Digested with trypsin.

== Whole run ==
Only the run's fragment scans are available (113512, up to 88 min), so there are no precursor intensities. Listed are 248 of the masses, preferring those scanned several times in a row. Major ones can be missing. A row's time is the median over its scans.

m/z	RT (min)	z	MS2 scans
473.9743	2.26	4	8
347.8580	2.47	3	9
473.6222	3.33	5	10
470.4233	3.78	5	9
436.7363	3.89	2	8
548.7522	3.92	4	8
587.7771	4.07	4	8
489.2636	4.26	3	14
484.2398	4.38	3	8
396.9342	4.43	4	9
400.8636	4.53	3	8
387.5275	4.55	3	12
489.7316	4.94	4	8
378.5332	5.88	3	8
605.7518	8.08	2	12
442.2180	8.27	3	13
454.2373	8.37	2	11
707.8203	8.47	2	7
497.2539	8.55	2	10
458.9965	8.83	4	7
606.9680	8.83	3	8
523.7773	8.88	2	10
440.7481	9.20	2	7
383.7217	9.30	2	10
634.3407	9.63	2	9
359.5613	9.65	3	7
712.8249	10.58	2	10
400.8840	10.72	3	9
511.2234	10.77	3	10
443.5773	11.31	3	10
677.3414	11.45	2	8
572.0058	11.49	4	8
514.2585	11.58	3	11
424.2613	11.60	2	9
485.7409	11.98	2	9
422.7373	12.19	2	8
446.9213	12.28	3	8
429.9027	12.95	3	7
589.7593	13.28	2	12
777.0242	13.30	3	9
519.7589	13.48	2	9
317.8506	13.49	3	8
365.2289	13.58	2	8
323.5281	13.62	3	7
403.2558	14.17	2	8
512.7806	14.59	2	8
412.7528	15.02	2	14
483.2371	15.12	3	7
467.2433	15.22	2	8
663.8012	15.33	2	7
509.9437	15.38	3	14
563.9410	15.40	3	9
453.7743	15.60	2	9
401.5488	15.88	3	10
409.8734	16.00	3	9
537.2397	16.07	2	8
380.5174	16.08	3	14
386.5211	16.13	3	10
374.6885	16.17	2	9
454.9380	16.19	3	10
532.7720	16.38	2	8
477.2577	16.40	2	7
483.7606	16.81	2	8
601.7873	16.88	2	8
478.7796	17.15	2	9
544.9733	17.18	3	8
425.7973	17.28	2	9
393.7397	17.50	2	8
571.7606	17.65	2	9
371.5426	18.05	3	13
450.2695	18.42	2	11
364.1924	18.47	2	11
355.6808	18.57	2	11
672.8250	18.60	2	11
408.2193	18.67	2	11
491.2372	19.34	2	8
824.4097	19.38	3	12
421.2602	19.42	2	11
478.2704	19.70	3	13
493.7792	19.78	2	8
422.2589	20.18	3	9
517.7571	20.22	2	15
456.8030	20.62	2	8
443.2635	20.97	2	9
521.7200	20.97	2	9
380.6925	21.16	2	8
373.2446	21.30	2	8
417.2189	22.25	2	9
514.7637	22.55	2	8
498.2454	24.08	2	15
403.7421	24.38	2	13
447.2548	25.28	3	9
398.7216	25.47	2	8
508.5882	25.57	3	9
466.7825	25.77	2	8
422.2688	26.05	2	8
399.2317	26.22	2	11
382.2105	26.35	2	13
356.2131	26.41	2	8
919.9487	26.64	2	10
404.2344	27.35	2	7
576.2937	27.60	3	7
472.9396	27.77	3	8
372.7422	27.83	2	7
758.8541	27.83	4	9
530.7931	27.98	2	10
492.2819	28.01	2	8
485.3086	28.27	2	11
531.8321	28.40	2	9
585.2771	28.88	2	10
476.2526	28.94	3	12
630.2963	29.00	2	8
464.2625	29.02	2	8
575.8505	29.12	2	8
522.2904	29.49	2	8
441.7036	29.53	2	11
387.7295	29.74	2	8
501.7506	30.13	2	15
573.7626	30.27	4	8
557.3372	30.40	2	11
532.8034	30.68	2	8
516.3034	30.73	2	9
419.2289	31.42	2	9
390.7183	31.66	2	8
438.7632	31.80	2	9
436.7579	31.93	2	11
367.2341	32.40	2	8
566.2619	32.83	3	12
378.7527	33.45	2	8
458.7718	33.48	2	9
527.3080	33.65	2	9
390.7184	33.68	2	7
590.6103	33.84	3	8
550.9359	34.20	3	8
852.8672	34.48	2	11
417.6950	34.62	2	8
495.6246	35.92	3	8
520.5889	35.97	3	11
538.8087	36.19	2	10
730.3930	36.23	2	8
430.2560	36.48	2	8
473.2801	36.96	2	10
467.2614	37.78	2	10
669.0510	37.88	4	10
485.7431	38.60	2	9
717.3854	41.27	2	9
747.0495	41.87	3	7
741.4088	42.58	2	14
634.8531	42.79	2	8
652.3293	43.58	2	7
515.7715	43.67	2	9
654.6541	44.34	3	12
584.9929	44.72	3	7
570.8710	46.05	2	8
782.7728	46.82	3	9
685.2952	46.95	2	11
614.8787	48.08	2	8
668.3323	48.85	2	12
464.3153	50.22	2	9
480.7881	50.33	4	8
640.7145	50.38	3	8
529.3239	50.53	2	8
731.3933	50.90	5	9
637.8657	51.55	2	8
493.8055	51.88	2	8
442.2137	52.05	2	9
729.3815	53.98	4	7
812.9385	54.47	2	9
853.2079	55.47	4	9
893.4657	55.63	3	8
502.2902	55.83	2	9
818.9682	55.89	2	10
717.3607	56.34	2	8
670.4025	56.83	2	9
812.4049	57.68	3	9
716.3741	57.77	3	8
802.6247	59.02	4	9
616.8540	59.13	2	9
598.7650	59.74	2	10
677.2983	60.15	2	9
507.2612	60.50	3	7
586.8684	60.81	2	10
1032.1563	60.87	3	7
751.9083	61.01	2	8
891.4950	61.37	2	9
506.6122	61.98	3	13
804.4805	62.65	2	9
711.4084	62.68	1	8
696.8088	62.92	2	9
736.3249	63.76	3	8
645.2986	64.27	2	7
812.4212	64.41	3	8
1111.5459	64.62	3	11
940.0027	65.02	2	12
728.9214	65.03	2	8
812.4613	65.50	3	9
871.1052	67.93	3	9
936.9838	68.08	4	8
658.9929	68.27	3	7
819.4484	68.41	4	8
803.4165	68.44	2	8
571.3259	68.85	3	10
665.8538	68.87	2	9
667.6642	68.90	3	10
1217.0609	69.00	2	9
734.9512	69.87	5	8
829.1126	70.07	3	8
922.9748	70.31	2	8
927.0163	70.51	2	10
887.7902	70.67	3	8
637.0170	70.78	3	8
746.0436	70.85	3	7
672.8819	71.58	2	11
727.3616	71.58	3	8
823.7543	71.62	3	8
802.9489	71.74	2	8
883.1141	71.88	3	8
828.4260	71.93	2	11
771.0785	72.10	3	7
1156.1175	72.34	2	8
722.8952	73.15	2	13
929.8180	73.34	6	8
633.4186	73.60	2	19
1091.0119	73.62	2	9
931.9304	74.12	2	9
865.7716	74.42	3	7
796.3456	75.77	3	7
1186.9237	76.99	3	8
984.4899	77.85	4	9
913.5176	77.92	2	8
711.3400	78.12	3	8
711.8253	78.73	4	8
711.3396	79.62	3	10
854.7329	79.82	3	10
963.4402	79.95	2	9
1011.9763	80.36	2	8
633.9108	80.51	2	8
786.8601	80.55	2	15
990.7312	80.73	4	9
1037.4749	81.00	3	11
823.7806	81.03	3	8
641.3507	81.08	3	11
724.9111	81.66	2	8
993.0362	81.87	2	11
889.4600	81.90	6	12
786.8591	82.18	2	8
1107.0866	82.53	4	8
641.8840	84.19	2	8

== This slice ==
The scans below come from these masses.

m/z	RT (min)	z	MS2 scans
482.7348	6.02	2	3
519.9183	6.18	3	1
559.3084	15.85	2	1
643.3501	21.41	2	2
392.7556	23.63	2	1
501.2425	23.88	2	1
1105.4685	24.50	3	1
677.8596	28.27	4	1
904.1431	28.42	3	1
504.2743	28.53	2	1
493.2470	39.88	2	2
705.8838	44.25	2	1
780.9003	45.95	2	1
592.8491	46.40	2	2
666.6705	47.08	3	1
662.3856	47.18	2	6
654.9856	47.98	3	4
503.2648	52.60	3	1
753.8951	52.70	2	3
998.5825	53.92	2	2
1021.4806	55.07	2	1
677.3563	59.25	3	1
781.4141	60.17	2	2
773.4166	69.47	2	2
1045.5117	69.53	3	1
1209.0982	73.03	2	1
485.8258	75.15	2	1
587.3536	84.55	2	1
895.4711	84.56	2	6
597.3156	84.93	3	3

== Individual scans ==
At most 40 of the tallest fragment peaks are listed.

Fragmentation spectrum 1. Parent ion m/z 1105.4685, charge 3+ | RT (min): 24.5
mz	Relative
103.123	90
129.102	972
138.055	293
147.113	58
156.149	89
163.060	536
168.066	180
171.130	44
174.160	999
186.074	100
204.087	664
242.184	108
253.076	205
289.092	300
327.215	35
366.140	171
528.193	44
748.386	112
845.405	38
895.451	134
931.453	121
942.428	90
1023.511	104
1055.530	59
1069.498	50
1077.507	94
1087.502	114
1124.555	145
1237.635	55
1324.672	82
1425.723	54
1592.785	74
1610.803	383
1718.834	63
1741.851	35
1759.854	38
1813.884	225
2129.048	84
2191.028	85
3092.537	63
Possible identities:
#1 N(+1702.58)ATSLTQFSADSLQK selected as M+1 [90%]
Ion assignments: 129.102 = y1-H2O, 138.055 = HexNAc fragment oxonium, 147.113 = y1, 168.066 = HexNAc-2H2O oxonium, 186.074 = HexNAc-H2O oxonium, 204.087 = HexNAc oxonium, 366.140 = HexHexNAc oxonium, 528.193 = Hex2HexNAc oxonium, 748.386 = y7, 845.405 = b8-H2O, 895.451 = y8, 1023.511 = y9, 1124.555 = y10, 1237.635 = y11, 1324.672 = y12, 1425.723 = y13, 1610.803 = Y0, 1813.884 = Y1

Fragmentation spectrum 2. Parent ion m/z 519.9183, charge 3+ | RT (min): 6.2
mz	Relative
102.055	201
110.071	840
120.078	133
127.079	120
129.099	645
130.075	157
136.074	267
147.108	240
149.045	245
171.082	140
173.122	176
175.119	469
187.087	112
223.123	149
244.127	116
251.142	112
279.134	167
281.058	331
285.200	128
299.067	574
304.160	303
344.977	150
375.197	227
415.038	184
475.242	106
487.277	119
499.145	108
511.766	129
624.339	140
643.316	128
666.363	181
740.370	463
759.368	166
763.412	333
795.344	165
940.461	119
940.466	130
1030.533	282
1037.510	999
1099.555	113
Possible identities:
#1 RHDQEEPSGTVFR [90%]
Ion assignments: 102.055 = immonium E, 110.071 = immonium H, 120.078 = immonium F, 175.119 = y1, 666.363 = y6, 763.412 = y7, 795.344 = b6

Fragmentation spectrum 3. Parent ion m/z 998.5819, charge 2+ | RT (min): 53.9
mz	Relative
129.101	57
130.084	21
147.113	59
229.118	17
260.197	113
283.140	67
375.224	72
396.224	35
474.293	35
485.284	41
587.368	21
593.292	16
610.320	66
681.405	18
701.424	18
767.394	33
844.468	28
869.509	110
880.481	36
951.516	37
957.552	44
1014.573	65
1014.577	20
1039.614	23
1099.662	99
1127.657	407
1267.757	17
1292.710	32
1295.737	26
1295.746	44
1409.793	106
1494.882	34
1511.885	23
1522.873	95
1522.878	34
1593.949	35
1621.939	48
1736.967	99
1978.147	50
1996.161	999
Possible identities:
#1 ISQRPVYLGLPANLVDLK [99%]
Ion assignments: 129.101 = y1-H2O, 130.084 = y1-NH3, 147.113 = y1, 229.118 = internal DL, 260.197 = y2, 283.140 = internal PAN, 375.224 = y3, 396.224 = internal LPAN, 474.293 = y4, 485.284 = b4, 610.320 = internal PANLVD, 681.405 = b6, 701.424 = y6, 844.468 = b7, 869.509 = y8, 957.552 = b8, 1014.573 = b9, 1039.614 = y10, 1099.662 = a10, 1127.657 = b10, 1267.757 = a12, 1295.746 = b12, 1409.793 = b13, 1494.882 = a14, 1511.885 = y14, 1522.873 = b14, 1593.949 = a15, 1621.939 = b15, 1736.967 = b16, 1996.161 = prec

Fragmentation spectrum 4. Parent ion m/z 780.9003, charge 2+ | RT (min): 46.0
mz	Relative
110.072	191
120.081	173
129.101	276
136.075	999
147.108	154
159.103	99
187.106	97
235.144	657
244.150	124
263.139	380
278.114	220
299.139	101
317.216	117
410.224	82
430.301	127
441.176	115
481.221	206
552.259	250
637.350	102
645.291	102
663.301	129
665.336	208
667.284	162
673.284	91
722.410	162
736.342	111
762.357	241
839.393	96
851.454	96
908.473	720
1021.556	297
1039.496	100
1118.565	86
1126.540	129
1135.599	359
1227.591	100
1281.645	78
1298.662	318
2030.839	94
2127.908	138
Possible identities:
#1 VYYNLGEYELAVK [99%]
Ion assignments: 129.101 = y1-H2O, 136.075 = immonium Y, 235.144 = a2, 263.139 = b2, 278.114 = internal YN, 317.216 = y3, 430.301 = y4, 441.176 = internal YYN, 722.410 = y6, 839.393 = b7, 851.454 = y7, 908.473 = y8, 1021.556 = y9, 1118.565 = y10-NH3, 1135.599 = y10, 1281.645 = y11-NH3, 1298.662 = y11

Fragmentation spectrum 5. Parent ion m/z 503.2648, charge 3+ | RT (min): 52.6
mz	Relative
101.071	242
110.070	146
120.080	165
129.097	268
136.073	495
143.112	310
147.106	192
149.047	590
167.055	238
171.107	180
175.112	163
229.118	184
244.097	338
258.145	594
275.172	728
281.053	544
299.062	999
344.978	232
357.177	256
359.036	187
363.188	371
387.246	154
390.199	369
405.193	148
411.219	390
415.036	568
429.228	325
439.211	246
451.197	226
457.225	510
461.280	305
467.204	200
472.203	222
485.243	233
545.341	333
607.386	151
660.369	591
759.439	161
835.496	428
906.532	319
Possible identities:
#1 DQIDIYVDSALVR selected as M+1 [99%]
Ion assignments: 101.071 = immonium Q, 136.073 = immonium Y, 244.097 = b2, 357.177 = b3, 472.203 = b4, 545.341 = y5, 660.369 = y6, 759.439 = y7

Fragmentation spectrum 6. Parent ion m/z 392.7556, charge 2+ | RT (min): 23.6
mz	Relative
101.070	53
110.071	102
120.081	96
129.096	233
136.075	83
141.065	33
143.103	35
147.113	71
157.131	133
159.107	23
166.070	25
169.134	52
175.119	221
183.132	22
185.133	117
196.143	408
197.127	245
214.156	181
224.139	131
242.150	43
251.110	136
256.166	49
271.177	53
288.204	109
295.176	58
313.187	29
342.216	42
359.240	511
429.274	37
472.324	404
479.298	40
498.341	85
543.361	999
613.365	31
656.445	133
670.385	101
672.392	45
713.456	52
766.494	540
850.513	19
Possible identities:
#1 QLALALR [50%]
#2 QLALAIR [50%]
Mass alone cannot separate the I and L versions.
Ion assignments, taking the likeliest candidate: 101.070 = a1, 175.119 = y1, 214.156 = a2, 224.139 = b2-H2O, 242.150 = b2, 256.166 = internal ALA, 271.177 = y2-NH3, 288.204 = y2, 295.176 = b3-H2O, 313.187 = b3, 342.216 = y3-NH3, 359.240 = y3, 472.324 = y4, 479.298 = b5-H2O, 543.361 = y5, 656.445 = y6

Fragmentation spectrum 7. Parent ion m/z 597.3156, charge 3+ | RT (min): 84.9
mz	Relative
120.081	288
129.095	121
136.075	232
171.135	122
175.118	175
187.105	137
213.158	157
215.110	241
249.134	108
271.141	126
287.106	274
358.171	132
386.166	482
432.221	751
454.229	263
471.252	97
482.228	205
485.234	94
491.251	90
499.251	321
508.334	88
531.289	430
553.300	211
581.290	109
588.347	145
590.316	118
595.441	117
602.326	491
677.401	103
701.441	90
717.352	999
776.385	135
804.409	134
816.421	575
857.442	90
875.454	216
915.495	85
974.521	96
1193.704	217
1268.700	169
Possible identities:
#1 FTLEVVDAVVDAVGAER [99%]
Ion assignments: 120.081 = immonium F, 175.118 = y1, 358.171 = y3-NH3, 432.221 = y4, 491.251 = b4, 531.289 = y5, 590.316 = b5, 602.326 = y6, 717.352 = y7, 804.409 = b7, 816.421 = y8, 857.442 = b8-H2O, 875.454 = b8, 915.495 = y9, 974.521 = b9

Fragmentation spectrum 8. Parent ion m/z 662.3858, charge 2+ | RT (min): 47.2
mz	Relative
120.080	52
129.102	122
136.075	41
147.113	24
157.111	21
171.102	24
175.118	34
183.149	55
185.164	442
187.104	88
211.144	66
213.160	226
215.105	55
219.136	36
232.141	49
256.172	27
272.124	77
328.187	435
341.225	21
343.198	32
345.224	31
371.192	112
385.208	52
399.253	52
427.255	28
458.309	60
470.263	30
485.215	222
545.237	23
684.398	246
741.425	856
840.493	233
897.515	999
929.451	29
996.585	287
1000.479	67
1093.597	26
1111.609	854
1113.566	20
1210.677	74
Possible identities:
#1 IVDVGVGPELLGR [99%]
Ion assignments: 175.118 = y1, 185.164 = a2, 213.160 = b2, 232.141 = y2, 272.124 = internal DVG, 328.187 = b3, 345.224 = y3, 371.192 = internal VDVG, 427.255 = b4, 458.309 = y4, 684.398 = y6, 741.425 = y7, 840.493 = y8, 897.515 = y9, 996.585 = y10, 1093.597 = y11-H2O, 1111.609 = y11, 1210.677 = y12

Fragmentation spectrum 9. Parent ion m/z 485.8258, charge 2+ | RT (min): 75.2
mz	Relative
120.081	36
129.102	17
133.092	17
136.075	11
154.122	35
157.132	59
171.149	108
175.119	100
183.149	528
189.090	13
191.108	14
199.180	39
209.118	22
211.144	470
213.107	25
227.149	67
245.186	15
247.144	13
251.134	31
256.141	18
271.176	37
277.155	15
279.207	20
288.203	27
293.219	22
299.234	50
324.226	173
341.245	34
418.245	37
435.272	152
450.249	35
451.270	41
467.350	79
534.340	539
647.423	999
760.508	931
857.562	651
Possible identities:
#1 LPLIVFLR [99%]
Ion assignments: 120.081 = immonium F, 175.119 = y1, 183.149 = a2, 211.144 = b2, 247.144 = internal VF, 271.176 = y2-NH3, 288.203 = y2, 324.226 = b3, 418.245 = y3-NH3, 435.272 = y3, 534.340 = y4, 647.423 = y5, 760.508 = y6, 857.562 = y7

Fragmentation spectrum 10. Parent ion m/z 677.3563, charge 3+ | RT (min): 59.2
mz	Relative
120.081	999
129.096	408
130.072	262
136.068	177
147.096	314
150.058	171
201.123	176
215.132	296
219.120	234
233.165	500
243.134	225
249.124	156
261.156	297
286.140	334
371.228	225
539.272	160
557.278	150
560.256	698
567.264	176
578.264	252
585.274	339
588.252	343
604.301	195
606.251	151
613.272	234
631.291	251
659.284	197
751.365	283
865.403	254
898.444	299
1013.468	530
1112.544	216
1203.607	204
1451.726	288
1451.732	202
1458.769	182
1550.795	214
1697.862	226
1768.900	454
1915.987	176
Possible identities:
#1 IFAFVTFEDKVDVEELK selected as M+1 [70%]
#2 other [30%]
Ion assignments: 120.081 = immonium F, 233.165 = a2, 261.156 = b2, 371.228 = y3-H2O, 1203.607 = y10, 1451.726 = y12, 1550.795 = y13, 1697.862 = y14, 1768.900 = y15

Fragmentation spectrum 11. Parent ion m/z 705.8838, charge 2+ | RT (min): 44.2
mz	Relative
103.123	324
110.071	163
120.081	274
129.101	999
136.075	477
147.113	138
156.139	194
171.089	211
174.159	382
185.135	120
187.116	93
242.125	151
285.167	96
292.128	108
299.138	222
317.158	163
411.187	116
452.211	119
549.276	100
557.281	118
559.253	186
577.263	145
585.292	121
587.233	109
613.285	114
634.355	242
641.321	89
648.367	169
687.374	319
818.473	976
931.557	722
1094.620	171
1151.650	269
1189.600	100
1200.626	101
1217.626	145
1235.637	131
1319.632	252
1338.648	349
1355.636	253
Possible identities:
#1 STAGYLLGSALTTR [90%]
Ion assignments: 136.075 = immonium Y, 292.128 = internal AGY, 299.138 = b4-H2O, 648.367 = y6, 687.374 = y7-H2O, 818.473 = y8, 931.557 = y9, 1094.620 = y10, 1151.650 = y11

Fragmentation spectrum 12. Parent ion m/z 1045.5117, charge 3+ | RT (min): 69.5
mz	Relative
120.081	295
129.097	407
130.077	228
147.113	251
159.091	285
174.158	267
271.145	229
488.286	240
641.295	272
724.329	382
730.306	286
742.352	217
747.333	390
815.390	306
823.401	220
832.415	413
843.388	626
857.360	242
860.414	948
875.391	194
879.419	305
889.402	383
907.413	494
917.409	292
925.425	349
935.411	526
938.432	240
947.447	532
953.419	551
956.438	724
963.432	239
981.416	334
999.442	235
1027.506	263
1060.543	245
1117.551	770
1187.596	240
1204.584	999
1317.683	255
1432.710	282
Possible identities:
#1 IFENENIPIDWETVDISGLDNTENVQK selected as M+2 [90%]
Ion assignments: 120.081 = immonium F, 147.113 = y1, 159.091 = immonium W, 488.286 = y4, 641.295 = internal PIDWE, 730.306 = b6-NH3, 747.333 = b6, 815.390 = y7-NH3, 832.415 = y7, 843.388 = b7-NH3, 860.414 = b7, 947.447 = y8, 1060.543 = y9, 1117.551 = y10, 1204.584 = y11, 1317.683 = y12, 1432.710 = y13

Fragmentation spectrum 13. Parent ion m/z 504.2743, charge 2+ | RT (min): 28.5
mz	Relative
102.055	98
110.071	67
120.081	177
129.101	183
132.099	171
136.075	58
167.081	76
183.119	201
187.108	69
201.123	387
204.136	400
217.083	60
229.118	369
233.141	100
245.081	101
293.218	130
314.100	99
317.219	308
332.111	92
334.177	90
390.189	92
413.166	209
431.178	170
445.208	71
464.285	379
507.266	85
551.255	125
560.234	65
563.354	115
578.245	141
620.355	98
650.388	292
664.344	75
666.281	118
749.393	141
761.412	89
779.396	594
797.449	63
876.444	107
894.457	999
Possible identities:
#1 IDESVFIGK [99%]
Ion assignments: 102.055 = immonium E, 120.081 = immonium F, 129.101 = y1-H2O, 187.108 = y2-NH3, 201.123 = a2, 204.136 = y2, 217.083 = internal ES, 229.118 = b2, 314.100 = internal DES-H2O, 317.219 = y3, 332.111 = internal DES, 334.177 = internal SVF, 431.178 = internal DESV, 464.285 = y4, 563.354 = y5, 650.388 = y6, 876.444 = y8-H2O, 894.457 = y8

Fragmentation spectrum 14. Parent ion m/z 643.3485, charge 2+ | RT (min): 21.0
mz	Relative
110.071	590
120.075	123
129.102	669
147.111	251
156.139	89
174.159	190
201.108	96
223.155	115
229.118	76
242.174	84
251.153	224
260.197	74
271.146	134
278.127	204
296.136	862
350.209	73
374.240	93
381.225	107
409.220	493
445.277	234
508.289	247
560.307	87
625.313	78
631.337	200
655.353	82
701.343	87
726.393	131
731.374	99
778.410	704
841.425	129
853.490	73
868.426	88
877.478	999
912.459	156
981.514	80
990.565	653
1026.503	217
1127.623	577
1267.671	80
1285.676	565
Possible identities:
#1 SAHLVFADANIK [99%]
Ion assignments: 110.071 = immonium H, 129.102 = y1-H2O, 147.111 = y1, 260.197 = y2, 278.127 = b3-H2O, 296.136 = b3, 374.240 = y3, 381.225 = a4, 409.220 = b4, 445.277 = y4, 508.289 = b5, 560.307 = y5, 631.337 = y6, 655.353 = b6, 726.393 = b7, 778.410 = y7, 841.425 = b8, 877.478 = y8, 912.459 = b9, 990.565 = y9, 1026.503 = b10, 1127.623 = y10

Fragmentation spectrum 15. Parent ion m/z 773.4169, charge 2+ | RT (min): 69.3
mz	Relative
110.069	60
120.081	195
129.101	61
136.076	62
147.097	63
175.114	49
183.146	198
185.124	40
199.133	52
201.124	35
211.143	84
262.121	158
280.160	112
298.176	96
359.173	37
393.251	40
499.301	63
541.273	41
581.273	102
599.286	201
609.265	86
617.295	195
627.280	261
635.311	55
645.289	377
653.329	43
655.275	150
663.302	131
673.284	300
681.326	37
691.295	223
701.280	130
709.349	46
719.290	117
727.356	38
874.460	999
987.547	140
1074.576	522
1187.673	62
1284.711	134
Possible identities:
#1 FNPISLPMFPGGIR [90%]
Ion assignments: 120.081 = immonium F, 201.124 = internal IS, 211.143 = internal PI, 262.121 = b2, 298.176 = internal PIS, 359.173 = b3, 499.301 = y5, 541.273 = b5-H2O, 874.460 = y8, 987.547 = y9, 1074.576 = y10, 1187.673 = y11, 1284.711 = y12

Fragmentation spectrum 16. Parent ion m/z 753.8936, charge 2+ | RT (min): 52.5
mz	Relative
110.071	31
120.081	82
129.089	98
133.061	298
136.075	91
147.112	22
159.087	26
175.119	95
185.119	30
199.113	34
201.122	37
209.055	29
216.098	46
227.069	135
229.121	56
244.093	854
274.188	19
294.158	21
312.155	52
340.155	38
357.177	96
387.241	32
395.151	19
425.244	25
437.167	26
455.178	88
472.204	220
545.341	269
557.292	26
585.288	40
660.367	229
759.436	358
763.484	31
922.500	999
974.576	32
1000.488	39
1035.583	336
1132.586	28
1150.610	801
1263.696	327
Possible identities:
#1 DQIDIYVDSALVR [99%]
Ion assignments: 136.075 = immonium Y, 175.119 = y1, 216.098 = a2, 227.069 = b2-NH3, 244.093 = b2, 274.188 = y2, 340.155 = b3-NH3, 357.177 = b3, 455.178 = b4-NH3, 472.204 = b4, 545.341 = y5, 557.292 = a5, 585.288 = b5, 660.367 = y6, 759.436 = y7, 922.500 = y8, 1035.583 = y9, 1150.610 = y10, 1263.696 = y11

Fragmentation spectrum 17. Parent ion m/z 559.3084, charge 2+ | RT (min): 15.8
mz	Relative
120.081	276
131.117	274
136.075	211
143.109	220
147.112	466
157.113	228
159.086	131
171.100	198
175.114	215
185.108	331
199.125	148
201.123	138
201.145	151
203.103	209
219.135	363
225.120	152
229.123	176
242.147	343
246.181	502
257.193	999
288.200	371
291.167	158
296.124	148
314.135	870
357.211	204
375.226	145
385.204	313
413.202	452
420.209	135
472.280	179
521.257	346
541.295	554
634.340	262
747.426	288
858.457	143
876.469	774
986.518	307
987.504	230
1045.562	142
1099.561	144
Possible identities:
#1 IQELLTEGSK [99%]
Ion assignments: 147.112 = y1, 242.147 = b2, 291.167 = y3, 420.209 = y4, 521.257 = y5, 634.340 = y6, 747.426 = y7, 858.457 = y8-H2O, 876.469 = y8, 986.518 = y9-H2O, 987.504 = y9-NH3

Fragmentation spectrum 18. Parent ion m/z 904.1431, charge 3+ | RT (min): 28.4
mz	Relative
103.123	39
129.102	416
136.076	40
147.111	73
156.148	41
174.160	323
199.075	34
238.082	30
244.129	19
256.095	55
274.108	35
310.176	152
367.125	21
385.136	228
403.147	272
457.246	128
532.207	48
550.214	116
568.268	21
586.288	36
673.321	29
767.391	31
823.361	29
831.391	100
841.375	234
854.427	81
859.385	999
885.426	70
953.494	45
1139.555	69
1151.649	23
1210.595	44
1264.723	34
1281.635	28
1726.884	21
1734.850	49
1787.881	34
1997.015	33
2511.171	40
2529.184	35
Possible identities:
#1 VLNAEGKPLATGIYAAGEVSGGVHGANR selected as M+2 [90%]
Ion assignments: 136.076 = immonium Y, 310.176 = b3-NH3, 767.391 = y8, 854.427 = y9, 885.426 = y19-NH3++, 953.494 = y10, 1139.555 = y12, 1151.649 = b12, 1210.595 = y13, 1264.723 = b13, 1281.635 = y14, 1997.015 = y21

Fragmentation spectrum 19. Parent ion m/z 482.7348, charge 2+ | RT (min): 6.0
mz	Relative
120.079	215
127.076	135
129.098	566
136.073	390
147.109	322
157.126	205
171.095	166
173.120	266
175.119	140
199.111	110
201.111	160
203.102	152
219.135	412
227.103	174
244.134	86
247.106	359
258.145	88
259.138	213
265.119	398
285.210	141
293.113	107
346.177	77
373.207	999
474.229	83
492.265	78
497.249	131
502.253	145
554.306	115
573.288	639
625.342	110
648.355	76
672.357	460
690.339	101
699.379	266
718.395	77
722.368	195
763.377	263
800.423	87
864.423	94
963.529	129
Possible identities:
#1 EYVAEPEK [99%]
Ion assignments: 136.073 = immonium Y, 258.145 = y2-H2O, 265.119 = a2, 293.113 = b2, 373.207 = y3, 502.253 = y4, 573.288 = y5, 672.357 = y6

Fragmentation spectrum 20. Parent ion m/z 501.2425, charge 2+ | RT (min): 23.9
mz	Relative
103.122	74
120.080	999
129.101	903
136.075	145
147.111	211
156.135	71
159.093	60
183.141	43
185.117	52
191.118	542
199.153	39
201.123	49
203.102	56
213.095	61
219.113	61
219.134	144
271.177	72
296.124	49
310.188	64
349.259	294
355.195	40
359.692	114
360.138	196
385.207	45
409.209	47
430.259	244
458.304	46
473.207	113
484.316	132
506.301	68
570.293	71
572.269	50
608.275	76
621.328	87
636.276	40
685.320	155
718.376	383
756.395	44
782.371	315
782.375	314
Possible identities:
#1 AFPDM(+15.99)LYK selected as M+1 [98%]
Ion assignments: 120.080 = immonium F, 129.101 = y1-H2O, 136.075 = immonium Y, 147.111 = y1, 191.118 = a2, 219.113 = b2, 473.207 = internal PDM(+15.99)L, 570.293 = y4, 685.320 = y5, 718.376 = y6-CH4SO, 782.375 = y6

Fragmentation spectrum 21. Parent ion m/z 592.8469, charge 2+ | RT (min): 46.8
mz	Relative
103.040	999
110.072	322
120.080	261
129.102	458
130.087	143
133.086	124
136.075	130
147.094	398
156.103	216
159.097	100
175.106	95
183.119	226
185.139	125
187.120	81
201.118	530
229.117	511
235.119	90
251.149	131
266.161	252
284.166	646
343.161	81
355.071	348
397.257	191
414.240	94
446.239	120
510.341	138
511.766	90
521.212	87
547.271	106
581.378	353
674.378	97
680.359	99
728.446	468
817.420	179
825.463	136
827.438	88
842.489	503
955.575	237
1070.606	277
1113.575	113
Possible identities:
#1 LDLNFALIHK selected as M+1 [99%]
Ion assignments: 110.072 = immonium H, 120.080 = immonium F, 129.102 = y1-H2O, 130.087 = y1-NH3, 229.117 = b2, 251.149 = internal IH, 266.161 = y2-H2O, 343.161 = internal DLN, 397.257 = y3, 446.239 = internal LNFA, 510.341 = y4, 581.378 = y5, 728.446 = y6, 825.463 = y7-NH3, 842.489 = y7, 955.575 = y8, 1070.606 = y9

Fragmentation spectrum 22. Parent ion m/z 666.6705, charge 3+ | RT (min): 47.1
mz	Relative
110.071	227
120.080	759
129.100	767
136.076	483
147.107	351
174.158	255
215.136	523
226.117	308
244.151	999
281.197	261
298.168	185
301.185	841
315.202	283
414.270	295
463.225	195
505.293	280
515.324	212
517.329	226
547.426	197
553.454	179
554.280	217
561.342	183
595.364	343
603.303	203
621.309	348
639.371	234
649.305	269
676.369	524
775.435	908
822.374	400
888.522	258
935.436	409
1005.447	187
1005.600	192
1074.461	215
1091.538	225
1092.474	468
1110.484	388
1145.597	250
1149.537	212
Possible identities:
#1 YERPEFNSSIVDFVAPK [90%]
Ion assignments: 120.080 = immonium F, 136.076 = immonium Y, 315.202 = y3, 414.270 = y4, 561.342 = y5, 676.369 = y6, 775.435 = y7, 822.374 = b6, 888.522 = y8, 1005.447 = b8-H2O, 1092.474 = b9-H2O, 1110.484 = b9

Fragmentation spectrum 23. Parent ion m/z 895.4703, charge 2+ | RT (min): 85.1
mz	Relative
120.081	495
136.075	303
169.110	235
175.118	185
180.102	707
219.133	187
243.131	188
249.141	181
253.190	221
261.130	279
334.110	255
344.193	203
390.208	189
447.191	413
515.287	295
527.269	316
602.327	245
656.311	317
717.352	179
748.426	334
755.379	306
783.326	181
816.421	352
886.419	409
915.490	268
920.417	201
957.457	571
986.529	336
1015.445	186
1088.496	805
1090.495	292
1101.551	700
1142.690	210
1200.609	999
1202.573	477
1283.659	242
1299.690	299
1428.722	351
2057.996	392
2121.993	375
Same neutral mass as scan 7, in a different charge state and at about the same time. Recurring here: that scan's y1, y6, y7, y8 and y9.
Possible identities:
#1 FTLEVVDAVVDAVGAER [99%]
Ion assignments: 120.081 = immonium F, 175.118 = y1, 344.193 = b3-H2O, 602.327 = y6, 717.352 = y7, 816.421 = y8, 915.490 = y9, 986.529 = y10, 1101.551 = y11, 1200.609 = y12, 1299.690 = y13, 1428.722 = y14
Another precursor seems to contribute: IMGELPFM(+15.99)ATENIIM(+15.99)AMVEHGASR (3+), giving 390.208 = y4, 527.269 = y5, 656.311 = y6, 755.379 = y7, 886.419 = y8, 957.457 = y9

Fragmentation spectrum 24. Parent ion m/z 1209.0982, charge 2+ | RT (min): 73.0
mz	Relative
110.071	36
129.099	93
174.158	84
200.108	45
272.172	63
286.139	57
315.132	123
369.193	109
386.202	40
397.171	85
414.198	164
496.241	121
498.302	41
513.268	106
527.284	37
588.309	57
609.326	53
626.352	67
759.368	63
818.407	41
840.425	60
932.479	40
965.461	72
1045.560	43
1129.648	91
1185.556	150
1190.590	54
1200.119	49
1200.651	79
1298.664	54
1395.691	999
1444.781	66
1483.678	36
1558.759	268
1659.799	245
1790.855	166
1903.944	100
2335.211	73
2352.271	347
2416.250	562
Possible identities:
#1 QADVVLMTYPLGYFTETSQPR selected as M+1 [99%]
Ion assignments: 272.172 = y2, 286.139 = internal ADV, 315.132 = b3, 386.202 = a4, 397.171 = b4-NH3, 414.198 = b4, 496.241 = b5-NH3, 513.268 = b5, 588.309 = y5, 609.326 = b6-NH3, 626.352 = b6, 818.407 = y7, 840.425 = b8-H2O, 965.461 = y8, 1185.556 = y10, 1395.691 = y12, 1558.759 = y13, 1659.799 = y14, 1790.855 = y15, 1903.944 = y16

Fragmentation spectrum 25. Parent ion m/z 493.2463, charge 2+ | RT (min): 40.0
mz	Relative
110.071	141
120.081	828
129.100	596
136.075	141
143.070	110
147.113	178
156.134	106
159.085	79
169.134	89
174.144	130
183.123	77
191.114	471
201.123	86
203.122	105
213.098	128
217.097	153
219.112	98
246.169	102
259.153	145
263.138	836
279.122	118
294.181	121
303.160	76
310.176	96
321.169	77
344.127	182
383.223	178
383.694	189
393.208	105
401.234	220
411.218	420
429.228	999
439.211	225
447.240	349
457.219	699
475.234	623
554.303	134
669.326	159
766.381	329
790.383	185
Possible identities:
#1 AFPDMLYK selected as M+1 [95%]
Ion assignments: 120.081 = immonium F, 136.075 = immonium Y, 147.113 = y1, 219.112 = b2, 310.176 = y2, 344.127 = internal PDM, 383.694 = y6++, 554.303 = y4, 669.326 = y5, 766.381 = y6

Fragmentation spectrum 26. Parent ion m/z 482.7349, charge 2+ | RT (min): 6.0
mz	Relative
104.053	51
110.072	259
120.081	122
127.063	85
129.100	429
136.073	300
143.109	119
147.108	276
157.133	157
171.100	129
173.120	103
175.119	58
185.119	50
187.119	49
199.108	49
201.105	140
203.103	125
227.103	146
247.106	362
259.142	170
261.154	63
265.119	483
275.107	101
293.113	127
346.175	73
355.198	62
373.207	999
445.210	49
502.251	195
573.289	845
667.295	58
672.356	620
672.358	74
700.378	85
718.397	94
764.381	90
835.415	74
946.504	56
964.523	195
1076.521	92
Same precursor as scan 19 and at about the same time. Shared peaks include scan 19's b2, y3, y4, y5 and y6.
Possible identities:
#1 EYVAEPEK [99%]
Ion assignments: 136.073 = immonium Y, 199.108 = internal EP-CO, 227.103 = internal EP, 265.119 = a2, 293.113 = b2, 355.198 = y3-H2O, 373.207 = y3, 445.210 = b4-H2O, 502.251 = y4, 573.289 = y5, 672.356 = y6, 835.415 = y7

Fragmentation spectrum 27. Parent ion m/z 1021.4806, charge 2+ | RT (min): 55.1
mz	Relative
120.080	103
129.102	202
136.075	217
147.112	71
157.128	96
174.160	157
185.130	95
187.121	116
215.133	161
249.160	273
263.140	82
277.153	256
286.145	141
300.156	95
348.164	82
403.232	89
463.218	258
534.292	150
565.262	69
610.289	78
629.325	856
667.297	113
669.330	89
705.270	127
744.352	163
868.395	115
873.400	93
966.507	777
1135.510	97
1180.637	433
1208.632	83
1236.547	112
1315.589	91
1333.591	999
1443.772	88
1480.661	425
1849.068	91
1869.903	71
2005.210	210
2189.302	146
Possible identities:
#1 YLADVFPTDFEDPEGAQK [90%]
Ion assignments: 120.080 = immonium F, 129.102 = y1-H2O, 136.075 = immonium Y, 147.112 = y1, 185.130 = internal LA, 249.160 = a2, 277.153 = b2, 300.156 = internal LAD, 403.232 = y4, 463.218 = b4, 629.325 = y6, 667.297 = y12++, 705.270 = internal PTDFED, 744.352 = y7, 873.400 = y8, 1236.547 = y11, 1315.589 = y12-H2O, 1333.591 = y12, 1480.661 = y13

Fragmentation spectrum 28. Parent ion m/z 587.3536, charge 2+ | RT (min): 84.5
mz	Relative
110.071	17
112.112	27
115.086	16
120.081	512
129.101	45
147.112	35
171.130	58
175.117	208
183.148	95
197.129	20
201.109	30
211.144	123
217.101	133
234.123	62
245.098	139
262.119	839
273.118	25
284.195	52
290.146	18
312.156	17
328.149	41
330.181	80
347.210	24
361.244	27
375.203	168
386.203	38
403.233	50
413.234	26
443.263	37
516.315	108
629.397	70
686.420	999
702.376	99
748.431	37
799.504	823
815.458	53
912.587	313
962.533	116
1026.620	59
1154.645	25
Possible identities:
#1 FNIIGLILDR [99%]
Ion assignments: 120.081 = immonium F, 175.117 = y1, 234.123 = a2, 262.119 = b2, 273.118 = y2-NH3, 284.195 = internal IIG, 290.146 = y2, 347.210 = a3, 375.203 = b3, 386.203 = y3-NH3, 403.233 = y3, 516.315 = y4, 629.397 = y5, 686.420 = y6, 799.504 = y7, 912.587 = y8

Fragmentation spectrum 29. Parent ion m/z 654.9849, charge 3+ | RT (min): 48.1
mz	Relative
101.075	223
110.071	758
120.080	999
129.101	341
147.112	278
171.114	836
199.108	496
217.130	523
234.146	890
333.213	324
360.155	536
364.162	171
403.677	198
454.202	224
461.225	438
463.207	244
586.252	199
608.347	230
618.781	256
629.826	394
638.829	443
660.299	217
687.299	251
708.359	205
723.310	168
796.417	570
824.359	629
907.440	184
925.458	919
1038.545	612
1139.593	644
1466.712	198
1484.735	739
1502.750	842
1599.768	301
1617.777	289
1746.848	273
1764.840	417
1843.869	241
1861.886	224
Possible identities:
#1 TPFDPEHTIESTFQVSK [99%]
Ion assignments: 110.071 = immonium H, 120.080 = immonium F, 129.101 = y1-H2O, 147.112 = y1, 171.114 = a2, 199.108 = b2, 234.146 = y2, 333.213 = y3, 360.155 = internal PFD, 364.162 = internal PEH, 403.677 = b7-H2O++, 454.202 = b8-H2O++, 463.207 = b8++, 586.252 = internal PFDPE, 608.347 = y5, 618.781 = b11-H2O++, 629.826 = y11-H2O++, 638.829 = y11++, 687.299 = b6, 723.310 = internal PFDPEH, 796.417 = y7, 824.359 = b7, 925.458 = y8, 1038.545 = y9, 1139.593 = y10, 1484.735 = y13-H2O, 1502.750 = y13, 1599.768 = y14-H2O, 1617.777 = y14, 1746.848 = y15-H2O, 1764.840 = y15, 1843.869 = y16-H2O, 1861.886 = y16

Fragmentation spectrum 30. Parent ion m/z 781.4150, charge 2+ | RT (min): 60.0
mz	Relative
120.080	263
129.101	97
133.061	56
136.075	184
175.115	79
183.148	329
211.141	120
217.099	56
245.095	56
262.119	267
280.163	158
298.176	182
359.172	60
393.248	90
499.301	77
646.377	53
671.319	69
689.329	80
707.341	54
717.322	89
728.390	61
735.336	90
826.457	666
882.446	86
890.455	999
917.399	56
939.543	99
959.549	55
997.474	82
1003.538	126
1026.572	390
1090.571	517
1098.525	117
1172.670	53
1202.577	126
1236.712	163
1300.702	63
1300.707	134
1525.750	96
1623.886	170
Compared with scan 15, this peptide measures about 16.00 Da heavier. The peaks in common include scan 15's b2, b3 and y5. Shifted by that mass: that scan's y8 to 890.455, y9 to 1003.538, y10 to 1090.571, y12 to 1300.707.
Possible identities:
#1 FNPISLPM(+15.99)FPGGIR [99%]
Ion assignments: 120.080 = immonium F, 245.095 = b2-NH3, 262.119 = b2, 280.163 = internal PIS-H2O, 298.176 = internal PIS, 359.172 = b3, 499.301 = y5, 826.457 = y8-CH4SO, 890.455 = y8, 939.543 = y9-CH4SO, 1003.538 = y9, 1026.572 = y10-CH4SO, 1090.571 = y10, 1236.712 = y12-CH4SO, 1300.707 = y12

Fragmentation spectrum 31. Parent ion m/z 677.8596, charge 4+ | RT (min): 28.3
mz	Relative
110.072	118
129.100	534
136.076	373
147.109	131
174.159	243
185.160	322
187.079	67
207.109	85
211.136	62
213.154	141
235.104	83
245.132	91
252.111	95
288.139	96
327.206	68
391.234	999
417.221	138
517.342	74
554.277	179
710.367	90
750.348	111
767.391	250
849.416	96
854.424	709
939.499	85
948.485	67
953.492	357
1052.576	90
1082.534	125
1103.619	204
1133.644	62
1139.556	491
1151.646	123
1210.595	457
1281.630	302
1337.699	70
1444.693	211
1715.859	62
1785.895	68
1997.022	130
Possible identities:
#1 VLNAEGKPLATGIYAAGEVSGGVHGANR [99%]
Ion assignments: 110.072 = immonium H, 136.076 = immonium Y, 327.206 = b3, 417.221 = y4, 554.277 = y5, 710.367 = y7, 767.391 = y8, 849.416 = y18-H2O++, 854.424 = y9, 953.492 = y10, 1082.534 = y11, 1139.556 = y12, 1151.646 = b12, 1210.595 = y13, 1281.630 = y14, 1444.693 = y15, 1715.859 = y18, 1997.022 = y21

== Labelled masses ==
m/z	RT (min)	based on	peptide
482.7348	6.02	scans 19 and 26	EYVAEPEK
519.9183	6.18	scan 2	RHDQEEPSGTVFR
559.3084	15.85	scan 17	IQELLTEGSK
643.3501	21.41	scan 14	SAHLVFADANIK
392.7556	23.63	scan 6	QLALALR (I or L uncertain)
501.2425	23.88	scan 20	AFPDM(+15.99)LYK selected as M+1
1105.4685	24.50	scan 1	N(+1702.58)ATSLTQFSADSLQK selected as M+1
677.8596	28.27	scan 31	VLNAEGKPLATGIYAAGEVSGGVHGANR
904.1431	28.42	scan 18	VLNAEGKPLATGIYAAGEVSGGVHGANR selected as M+2
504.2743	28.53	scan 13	IDESVFIGK
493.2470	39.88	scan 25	AFPDMLYK selected as M+1
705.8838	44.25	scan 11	STAGYLLGSALTTR
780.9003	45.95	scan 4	VYYNLGEYELAVK
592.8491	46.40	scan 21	LDLNFALIHK selected as M+1
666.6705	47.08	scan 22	YERPEFNSSIVDFVAPK
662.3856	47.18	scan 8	IVDVGVGPELLGR
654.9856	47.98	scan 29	TPFDPEHTIESTFQVSK
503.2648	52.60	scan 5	DQIDIYVDSALVR selected as M+1
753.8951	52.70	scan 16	DQIDIYVDSALVR
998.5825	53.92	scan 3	ISQRPVYLGLPANLVDLK
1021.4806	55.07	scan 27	YLADVFPTDFEDPEGAQK
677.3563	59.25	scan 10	IFAFVTFEDKVDVEELK selected as M+1 (uncertain)
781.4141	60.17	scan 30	FNPISLPM(+15.99)FPGGIR
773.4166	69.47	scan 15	FNPISLPMFPGGIR
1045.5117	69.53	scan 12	IFENENIPIDWETVDISGLDNTENVQK selected as M+2
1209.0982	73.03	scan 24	QADVVLMTYPLGYFTETSQPR selected as M+1
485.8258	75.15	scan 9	LPLIVFLR
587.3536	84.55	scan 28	FNIIGLILDR
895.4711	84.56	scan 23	FTLEVVDAVVDAVGAER
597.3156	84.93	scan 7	FTLEVVDAVVDAVGAER